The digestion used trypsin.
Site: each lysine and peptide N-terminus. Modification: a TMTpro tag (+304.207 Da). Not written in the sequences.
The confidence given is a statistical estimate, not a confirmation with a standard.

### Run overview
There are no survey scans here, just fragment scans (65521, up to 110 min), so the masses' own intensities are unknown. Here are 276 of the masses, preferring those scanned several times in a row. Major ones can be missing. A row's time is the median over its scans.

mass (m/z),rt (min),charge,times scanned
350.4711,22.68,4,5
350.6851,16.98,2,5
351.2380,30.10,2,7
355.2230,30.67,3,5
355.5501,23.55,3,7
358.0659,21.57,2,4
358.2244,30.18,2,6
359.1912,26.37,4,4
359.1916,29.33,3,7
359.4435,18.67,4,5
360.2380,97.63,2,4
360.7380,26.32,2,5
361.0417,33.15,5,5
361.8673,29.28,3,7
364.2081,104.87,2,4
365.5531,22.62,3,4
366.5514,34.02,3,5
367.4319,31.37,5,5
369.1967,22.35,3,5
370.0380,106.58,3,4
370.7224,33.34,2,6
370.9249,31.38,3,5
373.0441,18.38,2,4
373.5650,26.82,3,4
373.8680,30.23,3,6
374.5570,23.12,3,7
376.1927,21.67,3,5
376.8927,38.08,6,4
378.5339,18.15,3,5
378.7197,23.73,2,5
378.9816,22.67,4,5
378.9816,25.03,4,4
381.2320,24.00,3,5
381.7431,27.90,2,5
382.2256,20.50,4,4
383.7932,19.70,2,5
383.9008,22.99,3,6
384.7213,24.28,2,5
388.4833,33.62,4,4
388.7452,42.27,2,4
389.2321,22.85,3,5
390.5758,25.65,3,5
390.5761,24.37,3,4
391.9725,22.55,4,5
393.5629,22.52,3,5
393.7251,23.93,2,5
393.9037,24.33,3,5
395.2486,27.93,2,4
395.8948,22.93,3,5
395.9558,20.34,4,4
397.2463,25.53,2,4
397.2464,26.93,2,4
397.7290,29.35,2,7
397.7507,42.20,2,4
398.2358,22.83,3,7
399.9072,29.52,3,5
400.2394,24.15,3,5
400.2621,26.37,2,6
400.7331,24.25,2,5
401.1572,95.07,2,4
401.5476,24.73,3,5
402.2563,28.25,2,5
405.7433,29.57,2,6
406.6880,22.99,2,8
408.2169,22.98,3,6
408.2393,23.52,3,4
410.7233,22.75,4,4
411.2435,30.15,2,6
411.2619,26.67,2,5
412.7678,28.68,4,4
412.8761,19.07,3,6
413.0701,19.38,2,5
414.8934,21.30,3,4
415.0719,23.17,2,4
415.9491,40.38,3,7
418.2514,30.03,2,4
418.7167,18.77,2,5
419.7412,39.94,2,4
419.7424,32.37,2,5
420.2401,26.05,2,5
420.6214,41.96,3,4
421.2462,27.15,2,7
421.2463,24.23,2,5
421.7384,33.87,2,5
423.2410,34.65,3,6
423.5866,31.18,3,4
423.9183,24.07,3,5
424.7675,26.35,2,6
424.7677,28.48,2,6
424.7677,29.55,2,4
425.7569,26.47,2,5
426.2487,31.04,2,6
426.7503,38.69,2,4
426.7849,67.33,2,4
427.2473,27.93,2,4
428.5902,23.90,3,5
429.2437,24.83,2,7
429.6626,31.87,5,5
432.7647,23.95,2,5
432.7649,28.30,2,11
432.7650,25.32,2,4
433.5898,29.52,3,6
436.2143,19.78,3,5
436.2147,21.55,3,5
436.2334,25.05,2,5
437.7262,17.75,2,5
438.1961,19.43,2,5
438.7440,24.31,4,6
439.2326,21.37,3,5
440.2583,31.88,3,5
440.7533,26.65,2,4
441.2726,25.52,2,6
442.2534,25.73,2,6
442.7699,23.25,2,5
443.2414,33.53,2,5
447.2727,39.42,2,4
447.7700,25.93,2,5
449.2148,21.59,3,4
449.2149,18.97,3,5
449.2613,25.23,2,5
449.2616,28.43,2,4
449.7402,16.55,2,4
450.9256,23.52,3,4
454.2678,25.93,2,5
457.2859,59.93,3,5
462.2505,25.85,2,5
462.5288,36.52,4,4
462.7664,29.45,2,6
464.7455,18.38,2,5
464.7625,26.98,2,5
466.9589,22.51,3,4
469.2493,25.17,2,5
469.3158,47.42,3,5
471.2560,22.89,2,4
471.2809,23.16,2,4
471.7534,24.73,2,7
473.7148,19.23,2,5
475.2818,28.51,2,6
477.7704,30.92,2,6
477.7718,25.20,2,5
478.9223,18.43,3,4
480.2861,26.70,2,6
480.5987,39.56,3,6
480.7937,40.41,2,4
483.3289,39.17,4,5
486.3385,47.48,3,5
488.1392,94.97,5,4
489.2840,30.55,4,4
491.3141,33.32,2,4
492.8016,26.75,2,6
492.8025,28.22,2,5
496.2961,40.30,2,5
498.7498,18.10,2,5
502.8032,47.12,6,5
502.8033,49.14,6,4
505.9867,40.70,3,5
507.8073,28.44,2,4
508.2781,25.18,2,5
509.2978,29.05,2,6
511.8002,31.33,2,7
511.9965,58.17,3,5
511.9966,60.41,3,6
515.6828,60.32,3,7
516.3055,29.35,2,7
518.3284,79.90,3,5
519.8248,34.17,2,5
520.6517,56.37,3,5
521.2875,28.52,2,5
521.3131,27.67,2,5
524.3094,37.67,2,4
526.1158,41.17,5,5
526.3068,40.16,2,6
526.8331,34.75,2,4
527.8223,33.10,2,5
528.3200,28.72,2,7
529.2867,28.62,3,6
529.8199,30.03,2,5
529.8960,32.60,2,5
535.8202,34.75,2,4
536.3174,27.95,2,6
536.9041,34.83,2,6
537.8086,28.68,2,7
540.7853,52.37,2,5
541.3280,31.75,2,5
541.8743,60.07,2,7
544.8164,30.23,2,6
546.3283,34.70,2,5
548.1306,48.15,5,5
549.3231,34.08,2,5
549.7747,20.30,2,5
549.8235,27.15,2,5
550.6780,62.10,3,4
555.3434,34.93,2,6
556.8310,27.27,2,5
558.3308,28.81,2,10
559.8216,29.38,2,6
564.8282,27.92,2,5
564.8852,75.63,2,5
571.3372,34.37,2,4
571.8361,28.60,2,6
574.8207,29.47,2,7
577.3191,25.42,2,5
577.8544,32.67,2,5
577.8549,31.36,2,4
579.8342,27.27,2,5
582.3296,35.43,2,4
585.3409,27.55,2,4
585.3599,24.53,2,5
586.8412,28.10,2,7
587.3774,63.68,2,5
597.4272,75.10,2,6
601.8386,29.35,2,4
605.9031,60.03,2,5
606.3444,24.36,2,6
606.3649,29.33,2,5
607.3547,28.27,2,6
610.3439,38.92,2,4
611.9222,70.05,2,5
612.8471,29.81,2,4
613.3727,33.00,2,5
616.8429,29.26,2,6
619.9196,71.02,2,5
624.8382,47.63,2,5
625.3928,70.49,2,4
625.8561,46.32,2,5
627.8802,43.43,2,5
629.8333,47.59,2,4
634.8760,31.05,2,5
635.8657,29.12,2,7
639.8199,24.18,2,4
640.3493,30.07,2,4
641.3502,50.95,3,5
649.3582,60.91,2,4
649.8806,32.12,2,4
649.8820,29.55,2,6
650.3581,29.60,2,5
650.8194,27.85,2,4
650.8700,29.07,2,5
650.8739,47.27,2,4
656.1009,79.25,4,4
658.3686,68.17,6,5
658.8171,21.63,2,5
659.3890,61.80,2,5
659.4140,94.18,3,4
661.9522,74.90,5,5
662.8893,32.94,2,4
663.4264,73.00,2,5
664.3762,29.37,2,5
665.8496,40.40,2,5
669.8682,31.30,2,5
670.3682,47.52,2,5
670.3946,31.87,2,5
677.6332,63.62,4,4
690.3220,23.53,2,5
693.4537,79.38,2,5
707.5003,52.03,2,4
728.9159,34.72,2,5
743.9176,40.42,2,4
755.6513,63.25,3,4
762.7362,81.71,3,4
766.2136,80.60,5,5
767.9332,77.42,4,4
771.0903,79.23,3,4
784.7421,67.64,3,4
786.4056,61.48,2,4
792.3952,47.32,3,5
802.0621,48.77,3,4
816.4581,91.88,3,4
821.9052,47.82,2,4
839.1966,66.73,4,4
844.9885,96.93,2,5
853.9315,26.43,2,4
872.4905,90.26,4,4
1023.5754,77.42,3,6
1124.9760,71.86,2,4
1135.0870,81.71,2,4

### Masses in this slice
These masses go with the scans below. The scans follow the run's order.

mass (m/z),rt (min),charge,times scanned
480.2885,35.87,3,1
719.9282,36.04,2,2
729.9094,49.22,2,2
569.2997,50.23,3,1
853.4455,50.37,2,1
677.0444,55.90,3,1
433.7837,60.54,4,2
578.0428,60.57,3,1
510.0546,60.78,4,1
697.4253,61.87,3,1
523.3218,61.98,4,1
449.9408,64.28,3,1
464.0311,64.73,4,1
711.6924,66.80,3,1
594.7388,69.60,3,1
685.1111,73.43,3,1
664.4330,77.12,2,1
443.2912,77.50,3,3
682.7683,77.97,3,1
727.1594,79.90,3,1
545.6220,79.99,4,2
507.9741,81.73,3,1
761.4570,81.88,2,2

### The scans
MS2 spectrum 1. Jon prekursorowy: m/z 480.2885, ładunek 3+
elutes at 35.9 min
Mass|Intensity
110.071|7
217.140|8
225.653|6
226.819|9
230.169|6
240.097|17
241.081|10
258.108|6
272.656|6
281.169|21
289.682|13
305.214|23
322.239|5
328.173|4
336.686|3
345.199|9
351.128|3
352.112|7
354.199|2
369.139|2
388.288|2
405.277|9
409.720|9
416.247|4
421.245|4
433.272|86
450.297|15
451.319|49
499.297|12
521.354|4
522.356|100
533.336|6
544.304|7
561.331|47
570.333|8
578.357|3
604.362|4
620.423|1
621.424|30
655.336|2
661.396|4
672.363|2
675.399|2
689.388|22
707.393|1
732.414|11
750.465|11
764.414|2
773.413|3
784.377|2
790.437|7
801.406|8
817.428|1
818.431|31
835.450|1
Peak assignments: 240.097 is internal-QE-H2O, 258.108 is internal-QE, 305.214 is whole tag, 405.277 is a(1), 433.272 is b(1), 451.319 is y(1), 522.356 is y(2), 533.336 is a(2), 544.304 is b(2)-NH3, 561.331 is b(2), 621.424 is y(3), 661.396 is a(3), 672.363 is b(3)-NH3, 689.388 is b(3), 750.465 is y(4), 790.437 is a(4), 801.406 is b(4)-NH3, 818.431 is b(4)
Peptide candidates: {"QQQEVAK": 0.99}

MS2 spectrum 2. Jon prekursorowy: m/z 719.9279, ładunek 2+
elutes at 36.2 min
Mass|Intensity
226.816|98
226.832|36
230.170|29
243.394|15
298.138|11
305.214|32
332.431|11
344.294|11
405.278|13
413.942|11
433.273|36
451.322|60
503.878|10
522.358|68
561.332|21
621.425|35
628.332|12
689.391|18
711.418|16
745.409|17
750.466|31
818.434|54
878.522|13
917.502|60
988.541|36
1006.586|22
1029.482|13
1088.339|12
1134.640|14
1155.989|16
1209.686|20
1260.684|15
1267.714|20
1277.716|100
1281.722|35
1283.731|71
The same neutral mass as scan 1, in a different charge state and at about the same time. The peaks in common include that scan's b(1), b(2), b(3), b(4), y(1), y(2), y(3) and y(4).
Peak assignments: 305.214 is whole tag, 405.278 is a(1), 433.273 is b(1), 451.322 is y(1), 522.358 is y(2), 561.332 is b(2), 621.425 is y(3), 689.391 is b(3), 711.418 is precursor-NH3++, 750.466 is y(4), 818.434 is b(4), 878.522 is y(5), 917.502 is b(5), 988.541 is b(6), 1006.586 is y(6)
Peptide candidates: {"QQQEVAK": 0.99}

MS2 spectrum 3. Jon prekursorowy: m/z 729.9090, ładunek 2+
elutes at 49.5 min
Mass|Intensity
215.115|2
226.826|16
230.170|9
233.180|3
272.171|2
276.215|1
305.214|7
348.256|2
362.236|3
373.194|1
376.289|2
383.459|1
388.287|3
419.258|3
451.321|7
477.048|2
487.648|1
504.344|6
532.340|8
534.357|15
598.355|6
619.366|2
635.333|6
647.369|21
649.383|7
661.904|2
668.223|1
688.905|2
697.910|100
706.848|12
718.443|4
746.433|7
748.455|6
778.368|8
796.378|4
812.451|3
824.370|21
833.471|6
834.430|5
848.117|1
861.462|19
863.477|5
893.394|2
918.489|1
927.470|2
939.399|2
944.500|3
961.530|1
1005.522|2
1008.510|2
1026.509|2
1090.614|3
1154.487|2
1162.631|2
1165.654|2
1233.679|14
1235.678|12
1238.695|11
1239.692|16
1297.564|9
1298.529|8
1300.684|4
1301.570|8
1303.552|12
Peak assignments: 305.214 is whole tag, 362.236 is b(1), 419.258 is b(2), 451.321 is y(1), 504.344 is a(3), 532.340 is b(3), 534.357 is y(2)-CH4SO, 598.355 is y(2), 647.369 is b(4), 649.383 is y(3)-CH4SO, 697.910 is precursor-CH4SO++, 718.443 is a(5), 746.433 is b(5), 748.455 is y(4)-CH4SO, 812.451 is y(4), 833.471 is a(6), 861.462 is b(6), 863.477 is y(5)-CH4SO, 927.470 is y(5), 944.500 is b(7)-CH4SO, 1008.510 is b(7)
Peptide candidates: {"GGIDVDM[+15.9949]K": 0.99}

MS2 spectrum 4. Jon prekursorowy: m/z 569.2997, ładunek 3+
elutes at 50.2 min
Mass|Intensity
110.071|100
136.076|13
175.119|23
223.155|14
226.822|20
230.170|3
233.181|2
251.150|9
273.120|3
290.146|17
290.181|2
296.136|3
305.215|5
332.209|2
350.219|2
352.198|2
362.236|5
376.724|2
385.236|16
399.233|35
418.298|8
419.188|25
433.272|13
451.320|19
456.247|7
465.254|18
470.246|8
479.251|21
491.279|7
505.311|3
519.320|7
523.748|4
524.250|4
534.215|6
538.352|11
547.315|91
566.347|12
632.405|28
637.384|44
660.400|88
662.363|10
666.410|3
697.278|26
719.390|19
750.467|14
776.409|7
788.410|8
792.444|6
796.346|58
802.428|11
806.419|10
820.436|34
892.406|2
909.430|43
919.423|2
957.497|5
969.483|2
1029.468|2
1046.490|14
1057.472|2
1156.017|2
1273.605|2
Peak assignments: 110.071 is H immonium, 136.076 is Y immonium, 175.119 is y(1), 223.155 is internal-IH-CO, 251.150 is internal-IH, 273.120 is y(2)-NH3, 290.146 is y(2), 305.215 is whole tag, 350.219 is internal-HIV, 362.236 is b(1), 399.233 is b(5)++, 419.188 is y(3), 433.272 is b(2), 505.311 is b(7)++, 519.320 is a(3), 523.748 is y(8)++, 524.250 is y(8)++ iso1, 534.215 is y(4), 547.315 is b(3), 632.405 is a(4), 660.400 is b(4), 697.278 is y(5), 796.346 is y(6), 892.406 is y(7)-NH3, 909.430 is y(7), 1029.468 is y(8)-NH3, 1046.490 is y(8), 1273.605 is y(10)
Peptide candidates: {"GANIHIVYDEDR": 0.99}
Probably mixed in: GEIDSYAQSK, 3+, precursor 569.31. Ions: 451.320 is y(1), 491.279 is b(2), 538.352 is y(2), 666.410 is y(3), 719.390 is b(4), 806.419 is b(5), 969.483 is b(6)

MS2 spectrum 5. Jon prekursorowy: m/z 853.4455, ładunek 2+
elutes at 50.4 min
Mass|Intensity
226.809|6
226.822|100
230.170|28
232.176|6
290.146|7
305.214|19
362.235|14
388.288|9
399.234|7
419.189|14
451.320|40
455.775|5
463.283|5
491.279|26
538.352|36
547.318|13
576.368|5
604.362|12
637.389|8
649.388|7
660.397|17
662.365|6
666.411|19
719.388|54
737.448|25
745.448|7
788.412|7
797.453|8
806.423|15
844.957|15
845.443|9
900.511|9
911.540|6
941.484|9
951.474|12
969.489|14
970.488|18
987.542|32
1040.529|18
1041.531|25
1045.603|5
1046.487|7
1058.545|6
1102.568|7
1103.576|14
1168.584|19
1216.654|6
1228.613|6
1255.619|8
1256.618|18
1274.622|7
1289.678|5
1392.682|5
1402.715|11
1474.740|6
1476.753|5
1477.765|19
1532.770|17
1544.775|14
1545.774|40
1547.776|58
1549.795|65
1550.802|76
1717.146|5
The same neutral mass as scan 4, at another charge and at about the same time. Recurring here: that scan's b(1), b(3), b(4), y(2), y(3) and y(8).
Peak assignments: 290.146 is y(2), 305.214 is whole tag, 362.235 is b(1), 419.189 is y(3), 455.775 is b(6)++, 547.318 is b(3), 660.397 is b(4), 797.453 is b(5), 1046.487 is y(8), 1255.619 is y(10)-H2O
Peptide candidates: {"GANIHIVYDEDR": 0.90}
Probably mixed in: GEIDSYAQSK, 2+, precursor 853.47. Ions: 451.320 is y(1), 491.279 is b(2), 538.352 is y(2), 604.362 is b(3), 666.411 is y(3), 719.388 is b(4), 737.448 is y(4), 806.423 is b(5), 900.511 is y(5), 969.489 is b(6), 987.542 is y(6), 1102.568 is y(7), 1168.584 is b(8)

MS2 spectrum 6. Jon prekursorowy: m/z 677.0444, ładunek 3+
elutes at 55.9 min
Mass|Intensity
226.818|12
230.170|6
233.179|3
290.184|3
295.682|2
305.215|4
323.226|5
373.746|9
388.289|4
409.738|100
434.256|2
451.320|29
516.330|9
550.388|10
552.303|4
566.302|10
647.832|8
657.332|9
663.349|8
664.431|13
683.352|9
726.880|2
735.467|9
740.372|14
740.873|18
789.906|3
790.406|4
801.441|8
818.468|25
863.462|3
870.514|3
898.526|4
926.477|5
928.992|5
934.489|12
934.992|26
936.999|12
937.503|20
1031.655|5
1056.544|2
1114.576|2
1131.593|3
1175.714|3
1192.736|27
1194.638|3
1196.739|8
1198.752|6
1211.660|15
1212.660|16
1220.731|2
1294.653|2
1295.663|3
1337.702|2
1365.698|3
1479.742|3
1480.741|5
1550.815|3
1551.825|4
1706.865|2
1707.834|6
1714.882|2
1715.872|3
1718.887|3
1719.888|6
Peak assignments: 295.682 is b(2)++, 305.215 is whole tag, 409.738 is b(4)++, 434.256 is b(1), 451.320 is y(1), 550.388 is y(2), 566.302 is b(7)++, 647.832 is b(8)++, 664.431 is y(3), 683.352 is b(9)++, 735.467 is y(4), 740.372 is b(10)++, 740.873 is b(10)++ iso1, 789.906 is b(11)++, 790.406 is b(11)++ iso1, 801.441 is b(4)-NH3, 818.468 is b(4), 898.526 is y(5), 1114.576 is b(7)-NH3, 1131.593 is b(7), 1194.638 is y(8)-NH3, 1211.660 is y(8), 1212.660 is y(8) iso1, 1294.653 is b(8), 1295.663 is b(8) iso1, 1337.702 is a(9), 1365.698 is b(9), 1479.742 is b(10), 1480.741 is b(10) iso1
Peptide candidates: {"ERLDPSEYANVK": 0.99}

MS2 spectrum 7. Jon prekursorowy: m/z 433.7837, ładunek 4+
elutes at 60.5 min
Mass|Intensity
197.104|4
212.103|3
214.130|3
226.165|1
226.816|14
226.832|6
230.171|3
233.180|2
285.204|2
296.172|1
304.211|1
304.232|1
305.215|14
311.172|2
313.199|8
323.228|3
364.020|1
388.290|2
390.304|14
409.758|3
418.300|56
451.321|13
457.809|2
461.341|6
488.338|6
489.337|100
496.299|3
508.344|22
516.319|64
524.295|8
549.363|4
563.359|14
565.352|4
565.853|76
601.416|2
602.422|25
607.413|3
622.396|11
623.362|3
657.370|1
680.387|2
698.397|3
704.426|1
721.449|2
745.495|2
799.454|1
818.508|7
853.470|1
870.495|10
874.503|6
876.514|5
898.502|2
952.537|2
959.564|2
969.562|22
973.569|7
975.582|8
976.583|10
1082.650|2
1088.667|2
Peak assignments: 212.103 is internal-PN, 214.130 is internal-GR, 226.165 is y(1)++, 304.211 is y(3)++, 305.215 is whole tag, 311.172 is internal-PNV, 313.199 is internal-VGR, 390.304 is a(1), 409.758 is y(5)++, 418.300 is b(1), 451.321 is y(1), 457.809 is b(6)++, 461.341 is a(2), 489.337 is b(2), 508.344 is y(2), 516.319 is y(7)++, 563.359 is b(8)++, 565.853 is y(8)++, 602.422 is b(3), 607.413 is y(3), 622.396 is y(9)++, 704.426 is y(4)-NH3, 721.449 is y(4), 818.508 is y(5)
Peptide candidates: {"LAIVGRPNVGK": 0.60, "IAIVGRPNVGK": 0.35}
These differ only by I and L, which have the same mass.

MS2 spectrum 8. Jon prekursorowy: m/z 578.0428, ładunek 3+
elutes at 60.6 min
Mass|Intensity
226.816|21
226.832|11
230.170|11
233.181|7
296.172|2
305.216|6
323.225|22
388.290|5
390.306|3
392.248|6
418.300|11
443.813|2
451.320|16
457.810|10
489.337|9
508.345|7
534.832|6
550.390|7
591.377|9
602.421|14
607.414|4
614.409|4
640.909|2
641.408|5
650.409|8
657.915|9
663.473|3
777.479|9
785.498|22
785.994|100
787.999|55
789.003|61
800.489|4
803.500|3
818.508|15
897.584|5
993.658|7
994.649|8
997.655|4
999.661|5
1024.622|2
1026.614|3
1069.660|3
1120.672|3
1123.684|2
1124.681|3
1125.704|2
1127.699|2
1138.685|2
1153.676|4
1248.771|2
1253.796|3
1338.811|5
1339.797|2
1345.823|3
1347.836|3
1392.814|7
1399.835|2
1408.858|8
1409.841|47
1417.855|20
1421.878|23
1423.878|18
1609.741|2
Peak assignments: 305.216 is whole tag, 390.306 is a(1), 418.300 is b(1), 451.320 is y(1), 457.810 is b(6)++, 489.337 is b(2), 508.345 is y(2), 602.421 is b(3), 607.414 is y(3), 641.408 is b(10)++, 657.915 is y(10)++, 818.508 is y(5), 897.584 is b(6)-NH3, 993.658 is b(7)-H2O, 994.649 is b(7)-NH3, 1125.704 is b(8)
Peptide candidates: {"LAIVGRPNVGK": 0.60, "IAIVGRPNVGK": 0.35}
These differ only by I and L, which have the same mass.

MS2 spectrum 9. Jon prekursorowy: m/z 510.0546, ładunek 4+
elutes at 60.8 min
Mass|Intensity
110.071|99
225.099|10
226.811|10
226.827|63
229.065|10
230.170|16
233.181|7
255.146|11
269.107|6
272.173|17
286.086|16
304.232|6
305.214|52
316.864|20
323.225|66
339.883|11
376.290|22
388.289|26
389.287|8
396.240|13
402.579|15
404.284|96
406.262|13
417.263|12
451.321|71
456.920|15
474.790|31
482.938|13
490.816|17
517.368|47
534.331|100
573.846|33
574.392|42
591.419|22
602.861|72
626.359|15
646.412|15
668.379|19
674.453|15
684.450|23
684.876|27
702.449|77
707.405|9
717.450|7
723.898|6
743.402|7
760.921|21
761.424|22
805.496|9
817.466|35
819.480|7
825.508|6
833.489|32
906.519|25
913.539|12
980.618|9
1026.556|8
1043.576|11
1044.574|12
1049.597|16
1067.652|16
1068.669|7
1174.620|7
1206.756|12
Peak assignments: 110.071 is H immonium, 225.099 is internal-HS, 255.146 is y(2)-NH3, 269.107 is internal-MH, 272.173 is y(2), 305.214 is whole tag, 376.290 is a(1), 404.284 is b(1), 490.816 is y(5)++, 517.368 is b(2), 534.331 is y(6)++, 574.392 is b(3), 602.861 is y(7)++, 668.379 is y(8)++, 674.453 is a(4), 702.449 is b(4), 723.898 is y(9)-NH3++, 760.921 is y(10)++, 761.424 is y(10)++ iso1, 805.496 is a(5), 817.466 is y(11)++, 833.489 is b(5), 980.618 is y(5), 1067.652 is y(6)
Peptide candidates: {"VLGQMHSLYKPR": 0.99}

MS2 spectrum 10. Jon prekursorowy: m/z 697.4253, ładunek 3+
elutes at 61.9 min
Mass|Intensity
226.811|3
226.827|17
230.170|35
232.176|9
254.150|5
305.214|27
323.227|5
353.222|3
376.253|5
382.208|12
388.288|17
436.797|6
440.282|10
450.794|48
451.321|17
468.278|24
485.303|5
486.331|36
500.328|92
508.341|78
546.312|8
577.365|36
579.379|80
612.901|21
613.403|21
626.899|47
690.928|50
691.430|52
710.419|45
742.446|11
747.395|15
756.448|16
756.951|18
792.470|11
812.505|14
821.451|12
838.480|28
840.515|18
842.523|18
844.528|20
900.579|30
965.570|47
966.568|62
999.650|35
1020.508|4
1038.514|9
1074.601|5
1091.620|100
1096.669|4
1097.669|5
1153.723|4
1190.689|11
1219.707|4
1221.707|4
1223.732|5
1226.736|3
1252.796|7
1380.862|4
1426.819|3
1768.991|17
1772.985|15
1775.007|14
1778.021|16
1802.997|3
Peak assignments: 254.150 is internal-VPG, 305.214 is whole tag, 382.208 is internal-PGVQ, 440.282 is a(1), 450.794 is b(2)++, 451.321 is y(1), 468.278 is b(1), 500.328 is b(3)++, 508.341 is y(2), 546.312 is y(8)++, 577.365 is b(5)++, 579.379 is y(3), 626.899 is b(6)++, 690.928 is b(7)++, 691.430 is b(7)++ iso1, 710.419 is y(4), 756.448 is b(8)++, 756.951 is b(8)++ iso1, 821.451 is y(5)-NH3, 838.480 is y(5), 900.579 is b(2), 999.650 is b(3), 1074.601 is y(8)-NH3, 1091.620 is y(8), 1153.723 is b(5), 1190.689 is y(9), 1252.796 is b(6), 1380.862 is b(7)
Peptide candidates: {"YKVPGVQMAGK": 0.99}

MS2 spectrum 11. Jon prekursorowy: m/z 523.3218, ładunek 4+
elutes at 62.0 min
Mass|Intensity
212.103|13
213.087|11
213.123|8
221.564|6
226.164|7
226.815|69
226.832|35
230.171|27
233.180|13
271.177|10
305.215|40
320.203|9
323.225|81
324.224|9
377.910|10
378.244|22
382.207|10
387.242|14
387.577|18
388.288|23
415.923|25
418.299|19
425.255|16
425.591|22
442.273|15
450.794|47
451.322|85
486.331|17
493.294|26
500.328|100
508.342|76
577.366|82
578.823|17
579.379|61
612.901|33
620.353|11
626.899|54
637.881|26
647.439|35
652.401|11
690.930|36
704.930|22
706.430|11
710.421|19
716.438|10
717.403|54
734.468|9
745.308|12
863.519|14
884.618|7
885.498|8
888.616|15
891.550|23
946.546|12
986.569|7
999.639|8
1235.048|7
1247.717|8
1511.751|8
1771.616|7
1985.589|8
The same neutral mass as scan 10, at another charge and at about the same time. Recurring here: scan 10's b(3)++, b(5)++, b(6)++, b(7)++, y(1), y(2), y(3) and y(4).
Peak assignments: 226.164 is y(1)++, 305.215 is whole tag, 382.207 is internal-PGVQ, 450.794 is b(2)++, 451.322 is y(1), 500.328 is b(3)++, 508.342 is y(2), 577.366 is b(5)++, 579.379 is y(3), 626.899 is b(6)++, 690.930 is b(7)++, 710.421 is y(4)
Peptide candidates: {"YKVPGVQMAGK": 0.99}

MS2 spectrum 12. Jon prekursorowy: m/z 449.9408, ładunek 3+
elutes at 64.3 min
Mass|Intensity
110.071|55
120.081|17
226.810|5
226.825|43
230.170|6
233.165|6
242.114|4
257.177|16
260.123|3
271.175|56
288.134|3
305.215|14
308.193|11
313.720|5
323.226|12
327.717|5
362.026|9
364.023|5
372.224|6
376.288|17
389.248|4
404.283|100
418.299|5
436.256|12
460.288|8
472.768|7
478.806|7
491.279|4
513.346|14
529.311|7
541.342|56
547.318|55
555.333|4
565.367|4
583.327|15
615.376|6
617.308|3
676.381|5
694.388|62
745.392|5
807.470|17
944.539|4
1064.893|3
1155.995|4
Peak assignments: 110.071 is H immonium, 120.081 is F immonium, 242.114 is internal-SAT-H2O, 260.123 is internal-SAT, 271.175 is b(2)++, 305.215 is whole tag, 327.717 is b(3)++, 372.224 is y(3)-NH3, 376.288 is a(1), 389.248 is y(3), 404.283 is b(1), 460.288 is y(4), 472.768 is y(8)++, 513.346 is a(2), 529.311 is y(5)-H2O, 541.342 is b(2), 547.318 is y(5), 676.381 is y(6)-H2O, 694.388 is y(6), 807.470 is y(7), 944.539 is y(8)
Peptide candidates: {"VHLFSATLR": 0.99}

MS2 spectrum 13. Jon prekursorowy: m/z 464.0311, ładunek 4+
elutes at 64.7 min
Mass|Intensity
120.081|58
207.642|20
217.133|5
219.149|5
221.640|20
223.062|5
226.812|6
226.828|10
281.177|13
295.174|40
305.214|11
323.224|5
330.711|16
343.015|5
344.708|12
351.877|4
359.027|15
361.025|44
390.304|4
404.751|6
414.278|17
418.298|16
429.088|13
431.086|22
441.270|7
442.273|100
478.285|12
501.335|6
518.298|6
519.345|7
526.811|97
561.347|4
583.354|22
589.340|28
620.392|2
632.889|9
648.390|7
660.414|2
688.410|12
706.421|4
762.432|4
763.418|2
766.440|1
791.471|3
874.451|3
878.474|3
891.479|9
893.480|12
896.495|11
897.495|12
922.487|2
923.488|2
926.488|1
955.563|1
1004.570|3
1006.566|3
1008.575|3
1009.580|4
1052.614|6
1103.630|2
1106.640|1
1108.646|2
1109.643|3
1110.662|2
Peak assignments: 120.081 is F immonium, 221.640 is b(1)++, 295.174 is b(2)++, 305.214 is whole tag, 344.708 is b(3)++, 404.751 is y(4)++, 414.278 is a(1), 442.273 is b(1), 478.285 is y(5)++, 518.298 is y(6)-NH3++, 526.811 is y(6)++, 561.347 is a(2), 583.354 is y(7)++, 589.340 is b(2), 632.889 is y(8)++, 660.414 is a(3), 688.410 is b(3), 706.421 is y(9)++, 791.471 is y(4)-NH3, 955.563 is y(5), 1052.614 is y(6)
Peptide candidates: {"HFVIPFSNKR": 0.99}

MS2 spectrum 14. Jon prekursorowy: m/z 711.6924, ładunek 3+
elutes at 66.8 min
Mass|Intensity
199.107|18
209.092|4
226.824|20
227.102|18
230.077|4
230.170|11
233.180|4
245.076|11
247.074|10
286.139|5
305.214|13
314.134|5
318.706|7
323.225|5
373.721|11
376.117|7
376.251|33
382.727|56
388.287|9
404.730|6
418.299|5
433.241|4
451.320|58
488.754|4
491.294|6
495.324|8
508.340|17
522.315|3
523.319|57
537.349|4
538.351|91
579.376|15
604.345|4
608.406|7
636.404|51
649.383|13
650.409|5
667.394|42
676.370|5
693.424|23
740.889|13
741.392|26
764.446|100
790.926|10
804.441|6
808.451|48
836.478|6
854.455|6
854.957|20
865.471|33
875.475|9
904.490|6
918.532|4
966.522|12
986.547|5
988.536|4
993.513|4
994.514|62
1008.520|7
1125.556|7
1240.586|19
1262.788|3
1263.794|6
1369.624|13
Peak assignments: 199.107 is internal-EP-CO, 209.092 is internal-EP-H2O, 227.102 is internal-EP, 230.077 is internal-GDG, 245.076 is internal-DE, 247.074 is internal-MD, 286.139 is internal-LGD, 305.214 is whole tag, 314.134 is internal-PES, 373.721 is y(4)-H2O++, 376.117 is internal-EMD, 376.251 is b(1), 382.727 is y(4)++, 451.320 is y(1), 495.324 is a(2), 523.319 is b(2), 538.351 is y(2), 608.406 is a(3), 636.404 is b(3), 649.383 is y(3)-H2O, 667.394 is y(3), 693.424 is b(4), 764.446 is y(4), 808.451 is b(5), 865.471 is b(6), 875.475 is y(5)-H2O, 966.522 is a(7), 994.514 is b(7), 1008.520 is y(6), 1125.556 is b(8), 1240.586 is b(9), 1369.624 is b(10)
Peptide candidates: {"AFLGDGEMDEPESK": 0.99}

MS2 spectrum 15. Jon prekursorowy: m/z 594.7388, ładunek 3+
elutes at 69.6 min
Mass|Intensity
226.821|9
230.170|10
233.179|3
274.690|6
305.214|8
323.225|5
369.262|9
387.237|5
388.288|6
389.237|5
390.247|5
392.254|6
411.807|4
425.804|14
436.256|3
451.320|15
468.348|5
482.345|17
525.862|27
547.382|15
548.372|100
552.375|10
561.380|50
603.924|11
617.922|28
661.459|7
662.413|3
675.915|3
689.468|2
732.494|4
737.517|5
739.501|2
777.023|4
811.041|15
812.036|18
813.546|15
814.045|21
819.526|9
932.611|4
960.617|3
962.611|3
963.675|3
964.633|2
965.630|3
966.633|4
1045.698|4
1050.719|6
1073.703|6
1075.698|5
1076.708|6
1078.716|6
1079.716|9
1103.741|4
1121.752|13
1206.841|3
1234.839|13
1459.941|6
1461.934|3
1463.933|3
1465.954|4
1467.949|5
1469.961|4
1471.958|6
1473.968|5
Peak assignments: 274.690 is y(2)++, 305.214 is whole tag, 369.262 is b(1)++, 425.804 is b(2)++, 451.320 is y(1), 482.345 is b(3)++, 525.862 is b(4)++, 548.372 is y(2), 552.375 is b(5)-H2O++, 561.380 is b(5)++, 617.922 is b(6)++, 661.459 is y(3), 732.494 is y(4), 737.517 is b(1), 819.526 is y(5), 932.611 is y(6), 963.675 is b(3), 1045.698 is y(7), 1050.719 is b(4), 1103.741 is b(5)-H2O, 1121.752 is b(5), 1206.841 is a(6), 1234.839 is b(6)
Peptide candidates: {"KLLSAIPK": 0.99}

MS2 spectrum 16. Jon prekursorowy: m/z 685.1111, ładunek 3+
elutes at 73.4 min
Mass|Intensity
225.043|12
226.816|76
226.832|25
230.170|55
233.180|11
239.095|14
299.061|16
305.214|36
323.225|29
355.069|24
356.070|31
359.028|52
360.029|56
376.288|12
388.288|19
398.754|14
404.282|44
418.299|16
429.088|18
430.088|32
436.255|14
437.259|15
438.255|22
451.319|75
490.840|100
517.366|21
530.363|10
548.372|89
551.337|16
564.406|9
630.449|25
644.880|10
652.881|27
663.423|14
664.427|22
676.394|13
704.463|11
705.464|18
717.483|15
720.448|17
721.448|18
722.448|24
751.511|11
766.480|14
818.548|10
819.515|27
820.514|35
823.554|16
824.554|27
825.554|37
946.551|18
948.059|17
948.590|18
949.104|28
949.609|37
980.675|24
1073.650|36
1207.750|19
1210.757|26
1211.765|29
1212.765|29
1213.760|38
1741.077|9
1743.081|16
Peak assignments: 305.214 is whole tag, 376.288 is a(1), 404.282 is b(1), 451.319 is y(1), 490.840 is y(3)++, 517.366 is b(2), 630.449 is b(3), 717.483 is b(4), 980.675 is y(3), 1073.650 is b(7)
Peptide candidates: {"VLLSLQDPKK": 0.90, "VLLSLQDKPK": 0.05}
The peaks leave doubt about the order of one residue pair.

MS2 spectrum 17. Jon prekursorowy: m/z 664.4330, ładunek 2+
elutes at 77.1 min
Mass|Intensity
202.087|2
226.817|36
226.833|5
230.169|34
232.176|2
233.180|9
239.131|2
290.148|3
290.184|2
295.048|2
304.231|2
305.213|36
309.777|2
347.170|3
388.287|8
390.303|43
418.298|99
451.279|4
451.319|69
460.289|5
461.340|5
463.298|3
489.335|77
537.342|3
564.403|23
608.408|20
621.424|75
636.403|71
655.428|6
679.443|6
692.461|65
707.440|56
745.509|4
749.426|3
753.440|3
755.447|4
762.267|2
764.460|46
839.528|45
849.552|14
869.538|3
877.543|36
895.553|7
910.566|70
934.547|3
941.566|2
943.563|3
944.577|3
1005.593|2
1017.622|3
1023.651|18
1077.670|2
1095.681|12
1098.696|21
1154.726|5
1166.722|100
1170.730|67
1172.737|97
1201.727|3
Peak assignments: 290.148 is internal-AFA, 305.213 is whole tag, 347.170 is internal-AFAG, 390.303 is a(1), 418.298 is b(1), 451.319 is y(1), 461.340 is a(2), 489.335 is b(2), 564.403 is y(2), 608.408 is a(3), 621.424 is y(3), 636.403 is b(3), 655.428 is precursor-H2O++, 679.443 is a(4), 692.461 is y(4), 707.440 is b(4), 764.460 is b(5), 839.528 is y(5), 849.552 is a(6), 877.543 is b(6), 910.566 is y(6)
Peptide candidates: {"LAFAGLK": 0.85, "LAFAGIK": 0.10}
These differ only by I and L, which have the same mass.

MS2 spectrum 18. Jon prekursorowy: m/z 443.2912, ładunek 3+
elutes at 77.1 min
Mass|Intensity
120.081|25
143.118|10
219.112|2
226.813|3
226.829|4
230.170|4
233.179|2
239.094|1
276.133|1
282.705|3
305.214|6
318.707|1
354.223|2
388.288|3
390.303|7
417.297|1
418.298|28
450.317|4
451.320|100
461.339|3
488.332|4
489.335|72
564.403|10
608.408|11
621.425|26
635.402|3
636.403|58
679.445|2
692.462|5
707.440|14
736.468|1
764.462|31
Same neutral mass as scan 17, in a different charge state and at about the same time. Shared peaks include scan 17's b(2), b(3), b(4), b(5), y(1), y(2), y(3) and y(4).
Peak assignments: 120.081 is F immonium, 219.112 is internal-AF, 276.133 is internal-FAG, 282.705 is y(2)++, 305.214 is whole tag, 390.303 is a(1), 418.298 is b(1), 451.320 is y(1), 461.339 is a(2), 489.335 is b(2), 564.403 is y(2), 608.408 is a(3), 621.425 is y(3), 636.403 is b(3), 679.445 is a(4), 692.462 is y(4), 707.440 is b(4), 736.468 is a(5), 764.462 is b(5)
Peptide candidates: {"LAFAGLK": 0.85, "LAFAGIK": 0.10}
These differ only by I and L, which have the same mass.

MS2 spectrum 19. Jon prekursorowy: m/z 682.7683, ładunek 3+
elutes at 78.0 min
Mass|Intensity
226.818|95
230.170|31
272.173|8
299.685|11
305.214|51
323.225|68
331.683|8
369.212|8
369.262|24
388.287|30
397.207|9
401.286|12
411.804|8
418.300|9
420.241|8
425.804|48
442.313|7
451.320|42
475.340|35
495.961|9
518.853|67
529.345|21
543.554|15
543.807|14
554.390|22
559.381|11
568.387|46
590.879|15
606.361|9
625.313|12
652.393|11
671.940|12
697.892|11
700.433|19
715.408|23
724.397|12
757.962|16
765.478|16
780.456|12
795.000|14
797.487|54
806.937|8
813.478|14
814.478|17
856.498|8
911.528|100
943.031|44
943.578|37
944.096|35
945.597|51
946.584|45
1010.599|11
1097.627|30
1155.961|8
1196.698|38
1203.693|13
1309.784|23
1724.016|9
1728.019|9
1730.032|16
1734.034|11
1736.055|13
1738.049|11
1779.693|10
Peak assignments: 305.214 is whole tag, 369.262 is b(1)++, 425.804 is b(2)++, 475.340 is b(3)++, 518.853 is b(4)++, 529.345 is y(5), 559.381 is b(5)-H2O++, 568.387 is b(5)++, 715.408 is y(7), 795.000 is b(10)++, 814.478 is y(8), 911.528 is y(9), 1010.599 is y(10), 1097.627 is y(11), 1196.698 is y(12), 1309.784 is y(13)
Peptide candidates: {"KIVSVPVGEALLGR": 0.99}

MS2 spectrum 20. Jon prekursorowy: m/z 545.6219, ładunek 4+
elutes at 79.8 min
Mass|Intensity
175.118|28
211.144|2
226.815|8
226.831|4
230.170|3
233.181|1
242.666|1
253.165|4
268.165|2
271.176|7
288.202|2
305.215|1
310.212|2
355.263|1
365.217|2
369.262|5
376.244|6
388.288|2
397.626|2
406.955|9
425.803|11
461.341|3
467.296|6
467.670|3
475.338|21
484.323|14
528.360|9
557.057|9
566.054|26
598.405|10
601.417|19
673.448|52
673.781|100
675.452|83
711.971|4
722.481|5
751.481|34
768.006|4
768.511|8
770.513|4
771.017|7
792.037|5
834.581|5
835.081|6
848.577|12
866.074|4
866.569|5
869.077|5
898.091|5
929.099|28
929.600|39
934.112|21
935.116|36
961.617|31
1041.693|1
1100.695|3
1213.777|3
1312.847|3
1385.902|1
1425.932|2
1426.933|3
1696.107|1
Peak assignments: 175.118 is y(1), 242.666 is y(4)++, 268.165 is internal-LPG, 271.176 is y(2)-NH3, 288.202 is y(2), 305.215 is whole tag, 310.212 is internal-LPV, 365.217 is internal-PLPG, 369.262 is b(1)++, 376.244 is y(7)++, 406.955 is b(5)+++, 425.803 is b(2)++, 467.296 is y(4)-NH3, 475.338 is b(3)++, 484.323 is y(4), 528.360 is b(9)+++, 566.054 is b(10)+++, 598.405 is b(11)+++, 601.417 is b(5)-NH3++, 751.481 is y(7), 792.037 is b(9)++, 848.577 is b(10)++, 961.617 is y(9), 1100.695 is y(10)-NH3, 1213.777 is y(11)-NH3, 1312.847 is y(12)-NH3, 1425.932 is y(13)-NH3, 1426.933 is y(13)-NH3 iso1
Peptide candidates: {"KIVIRPLPGLPVIR": 0.99}

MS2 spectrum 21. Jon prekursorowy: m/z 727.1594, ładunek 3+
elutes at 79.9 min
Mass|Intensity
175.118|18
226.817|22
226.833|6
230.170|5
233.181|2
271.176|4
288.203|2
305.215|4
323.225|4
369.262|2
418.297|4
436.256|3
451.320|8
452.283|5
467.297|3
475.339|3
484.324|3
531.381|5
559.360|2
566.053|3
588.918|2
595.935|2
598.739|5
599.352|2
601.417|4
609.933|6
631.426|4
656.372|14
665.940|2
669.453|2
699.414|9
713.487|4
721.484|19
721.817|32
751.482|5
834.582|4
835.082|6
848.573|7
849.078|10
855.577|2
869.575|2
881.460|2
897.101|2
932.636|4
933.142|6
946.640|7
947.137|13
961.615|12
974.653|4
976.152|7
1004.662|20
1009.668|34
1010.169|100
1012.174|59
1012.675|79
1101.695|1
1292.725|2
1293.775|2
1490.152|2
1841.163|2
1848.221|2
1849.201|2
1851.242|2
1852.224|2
Same neutral mass as scan 20, in a different charge state and at about the same time. Recurring here: that scan's b(1)++, b(3)++, b(10)++, y(1), y(2), y(4), y(7) and y(9).
Peak assignments: 175.118 is y(1), 271.176 is y(2)-NH3, 288.203 is y(2), 305.215 is whole tag, 369.262 is b(1)++, 467.297 is y(4)-NH3, 475.339 is b(3)++, 484.324 is y(4), 559.360 is y(10)++, 601.417 is b(5)-NH3++, 609.933 is b(5)++, 721.484 is precursor-NH3+++, 721.817 is precursor-NH3+++ iso1, 751.482 is y(7), 848.573 is b(10)++, 849.078 is b(10)++ iso1, 897.101 is b(11)++, 932.636 is b(3)-NH3, 946.640 is b(12)++, 947.137 is b(12)++ iso1, 961.615 is y(9)
Peptide candidates: {"KIVIRPLPGLPVIR": 0.99}

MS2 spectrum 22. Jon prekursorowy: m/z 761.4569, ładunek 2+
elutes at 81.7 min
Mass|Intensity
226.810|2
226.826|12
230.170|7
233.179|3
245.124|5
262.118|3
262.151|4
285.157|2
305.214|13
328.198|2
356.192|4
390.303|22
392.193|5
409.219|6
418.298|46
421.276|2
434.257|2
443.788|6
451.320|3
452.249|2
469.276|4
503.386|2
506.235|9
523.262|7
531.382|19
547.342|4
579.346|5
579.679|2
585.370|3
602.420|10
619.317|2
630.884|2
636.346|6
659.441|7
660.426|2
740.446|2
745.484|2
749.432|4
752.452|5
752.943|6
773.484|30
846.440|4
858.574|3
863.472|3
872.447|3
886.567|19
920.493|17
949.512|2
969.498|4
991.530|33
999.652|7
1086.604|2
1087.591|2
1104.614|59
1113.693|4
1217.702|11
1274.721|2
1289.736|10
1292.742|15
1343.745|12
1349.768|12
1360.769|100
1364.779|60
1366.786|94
Peak assignments: 245.124 is y(2)-NH3, 262.118 is internal-NF, 262.151 is y(2), 285.157 is internal-GNI, 305.214 is whole tag, 356.192 is internal-IAGN, 390.303 is a(1), 392.193 is y(3)-NH3, 409.219 is y(3), 418.298 is b(1), 503.386 is a(2), 506.235 is y(4)-NH3, 523.262 is y(4), 531.382 is b(2), 602.420 is b(3), 619.317 is y(5)-NH3, 636.346 is y(5), 659.441 is b(4), 745.484 is a(5), 749.432 is y(6), 752.452 is precursor-H2O++, 752.943 is precursor-NH3++, 773.484 is b(5), 846.440 is y(7)-NH3, 858.574 is a(6), 863.472 is y(7), 886.567 is b(6), 920.493 is y(8), 991.530 is y(9), 999.652 is b(7), 1086.604 is y(10)-H2O, 1087.591 is y(10)-NH3, 1104.614 is y(10), 1113.693 is b(8)
Peptide candidates: {"IIAGNIINFSR": 0.99}

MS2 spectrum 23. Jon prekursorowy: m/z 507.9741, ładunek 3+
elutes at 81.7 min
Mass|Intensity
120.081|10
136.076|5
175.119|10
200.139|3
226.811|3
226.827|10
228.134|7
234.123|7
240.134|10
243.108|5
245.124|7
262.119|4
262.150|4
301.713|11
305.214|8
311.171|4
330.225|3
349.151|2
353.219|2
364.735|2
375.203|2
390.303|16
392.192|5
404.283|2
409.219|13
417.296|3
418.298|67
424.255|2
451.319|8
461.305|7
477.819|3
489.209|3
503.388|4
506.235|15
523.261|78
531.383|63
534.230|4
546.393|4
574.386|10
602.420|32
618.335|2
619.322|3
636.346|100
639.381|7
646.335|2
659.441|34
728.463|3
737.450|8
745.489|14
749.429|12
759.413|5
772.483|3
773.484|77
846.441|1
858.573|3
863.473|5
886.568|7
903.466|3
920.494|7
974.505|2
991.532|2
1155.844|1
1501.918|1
Same neutral mass as scan 22, at another charge and at about the same time. The peaks in common include scan 22's y(2), y(3), y(4), y(5), y(6), y(7), y(8) and y(9).
Peak assignments: 120.081 is F immonium, 175.119 is y(1), 200.139 is internal-NI-CO, 228.134 is internal-NI, 234.123 is internal-NF-CO, 243.108 is internal-AGN, 245.124 is y(2)-NH3, 262.119 is internal-NF, 262.150 is y(2), 305.214 is whole tag, 349.151 is internal-NFS, 375.203 is internal-INF, 390.303 is a(1), 392.192 is y(3)-NH3, 409.219 is y(3), 418.298 is b(1), 503.388 is a(2), 506.235 is y(4)-NH3, 523.261 is y(4), 531.383 is b(2), 602.420 is b(3), 618.335 is y(5)-H2O, 619.322 is y(5)-NH3, 636.346 is y(5), 659.441 is b(4), 745.489 is a(5), 749.429 is y(6), 773.484 is b(5), 846.441 is y(7)-NH3, 858.573 is a(6), 863.473 is y(7), 886.568 is b(6), 903.466 is y(8)-NH3, 920.494 is y(8), 974.505 is y(9)-NH3, 991.532 is y(9)
Peptide candidates: {"IIAGNIINFSR": 0.99}

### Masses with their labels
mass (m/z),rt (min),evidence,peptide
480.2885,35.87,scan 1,QQQEVAK
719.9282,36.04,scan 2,QQQEVAK
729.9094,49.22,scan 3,GGIDVDM[+15.9949]K
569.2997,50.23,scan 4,GANIHIVYDEDR
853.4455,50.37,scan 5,GANIHIVYDEDR
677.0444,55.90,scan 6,ERLDPSEYANVK
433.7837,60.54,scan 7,LAIVGRPNVGK (I or L uncertain)
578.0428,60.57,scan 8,LAIVGRPNVGK (I or L uncertain)
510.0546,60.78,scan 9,VLGQMHSLYKPR
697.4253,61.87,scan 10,YKVPGVQMAGK
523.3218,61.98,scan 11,YKVPGVQMAGK
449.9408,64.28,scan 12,VHLFSATLR
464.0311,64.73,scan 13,HFVIPFSNKR
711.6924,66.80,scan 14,AFLGDGEMDEPESK
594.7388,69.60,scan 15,KLLSAIPK
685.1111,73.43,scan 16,VLLSLQDPKK
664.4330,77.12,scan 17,LAFAGLK
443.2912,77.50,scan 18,LAFAGLK
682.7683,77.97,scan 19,KIVSVPVGEALLGR
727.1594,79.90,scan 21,KIVIRPLPGLPVIR
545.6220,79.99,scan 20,KIVIRPLPGLPVIR
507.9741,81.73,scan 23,IIAGNIINFSR
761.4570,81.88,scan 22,IIAGNIINFSR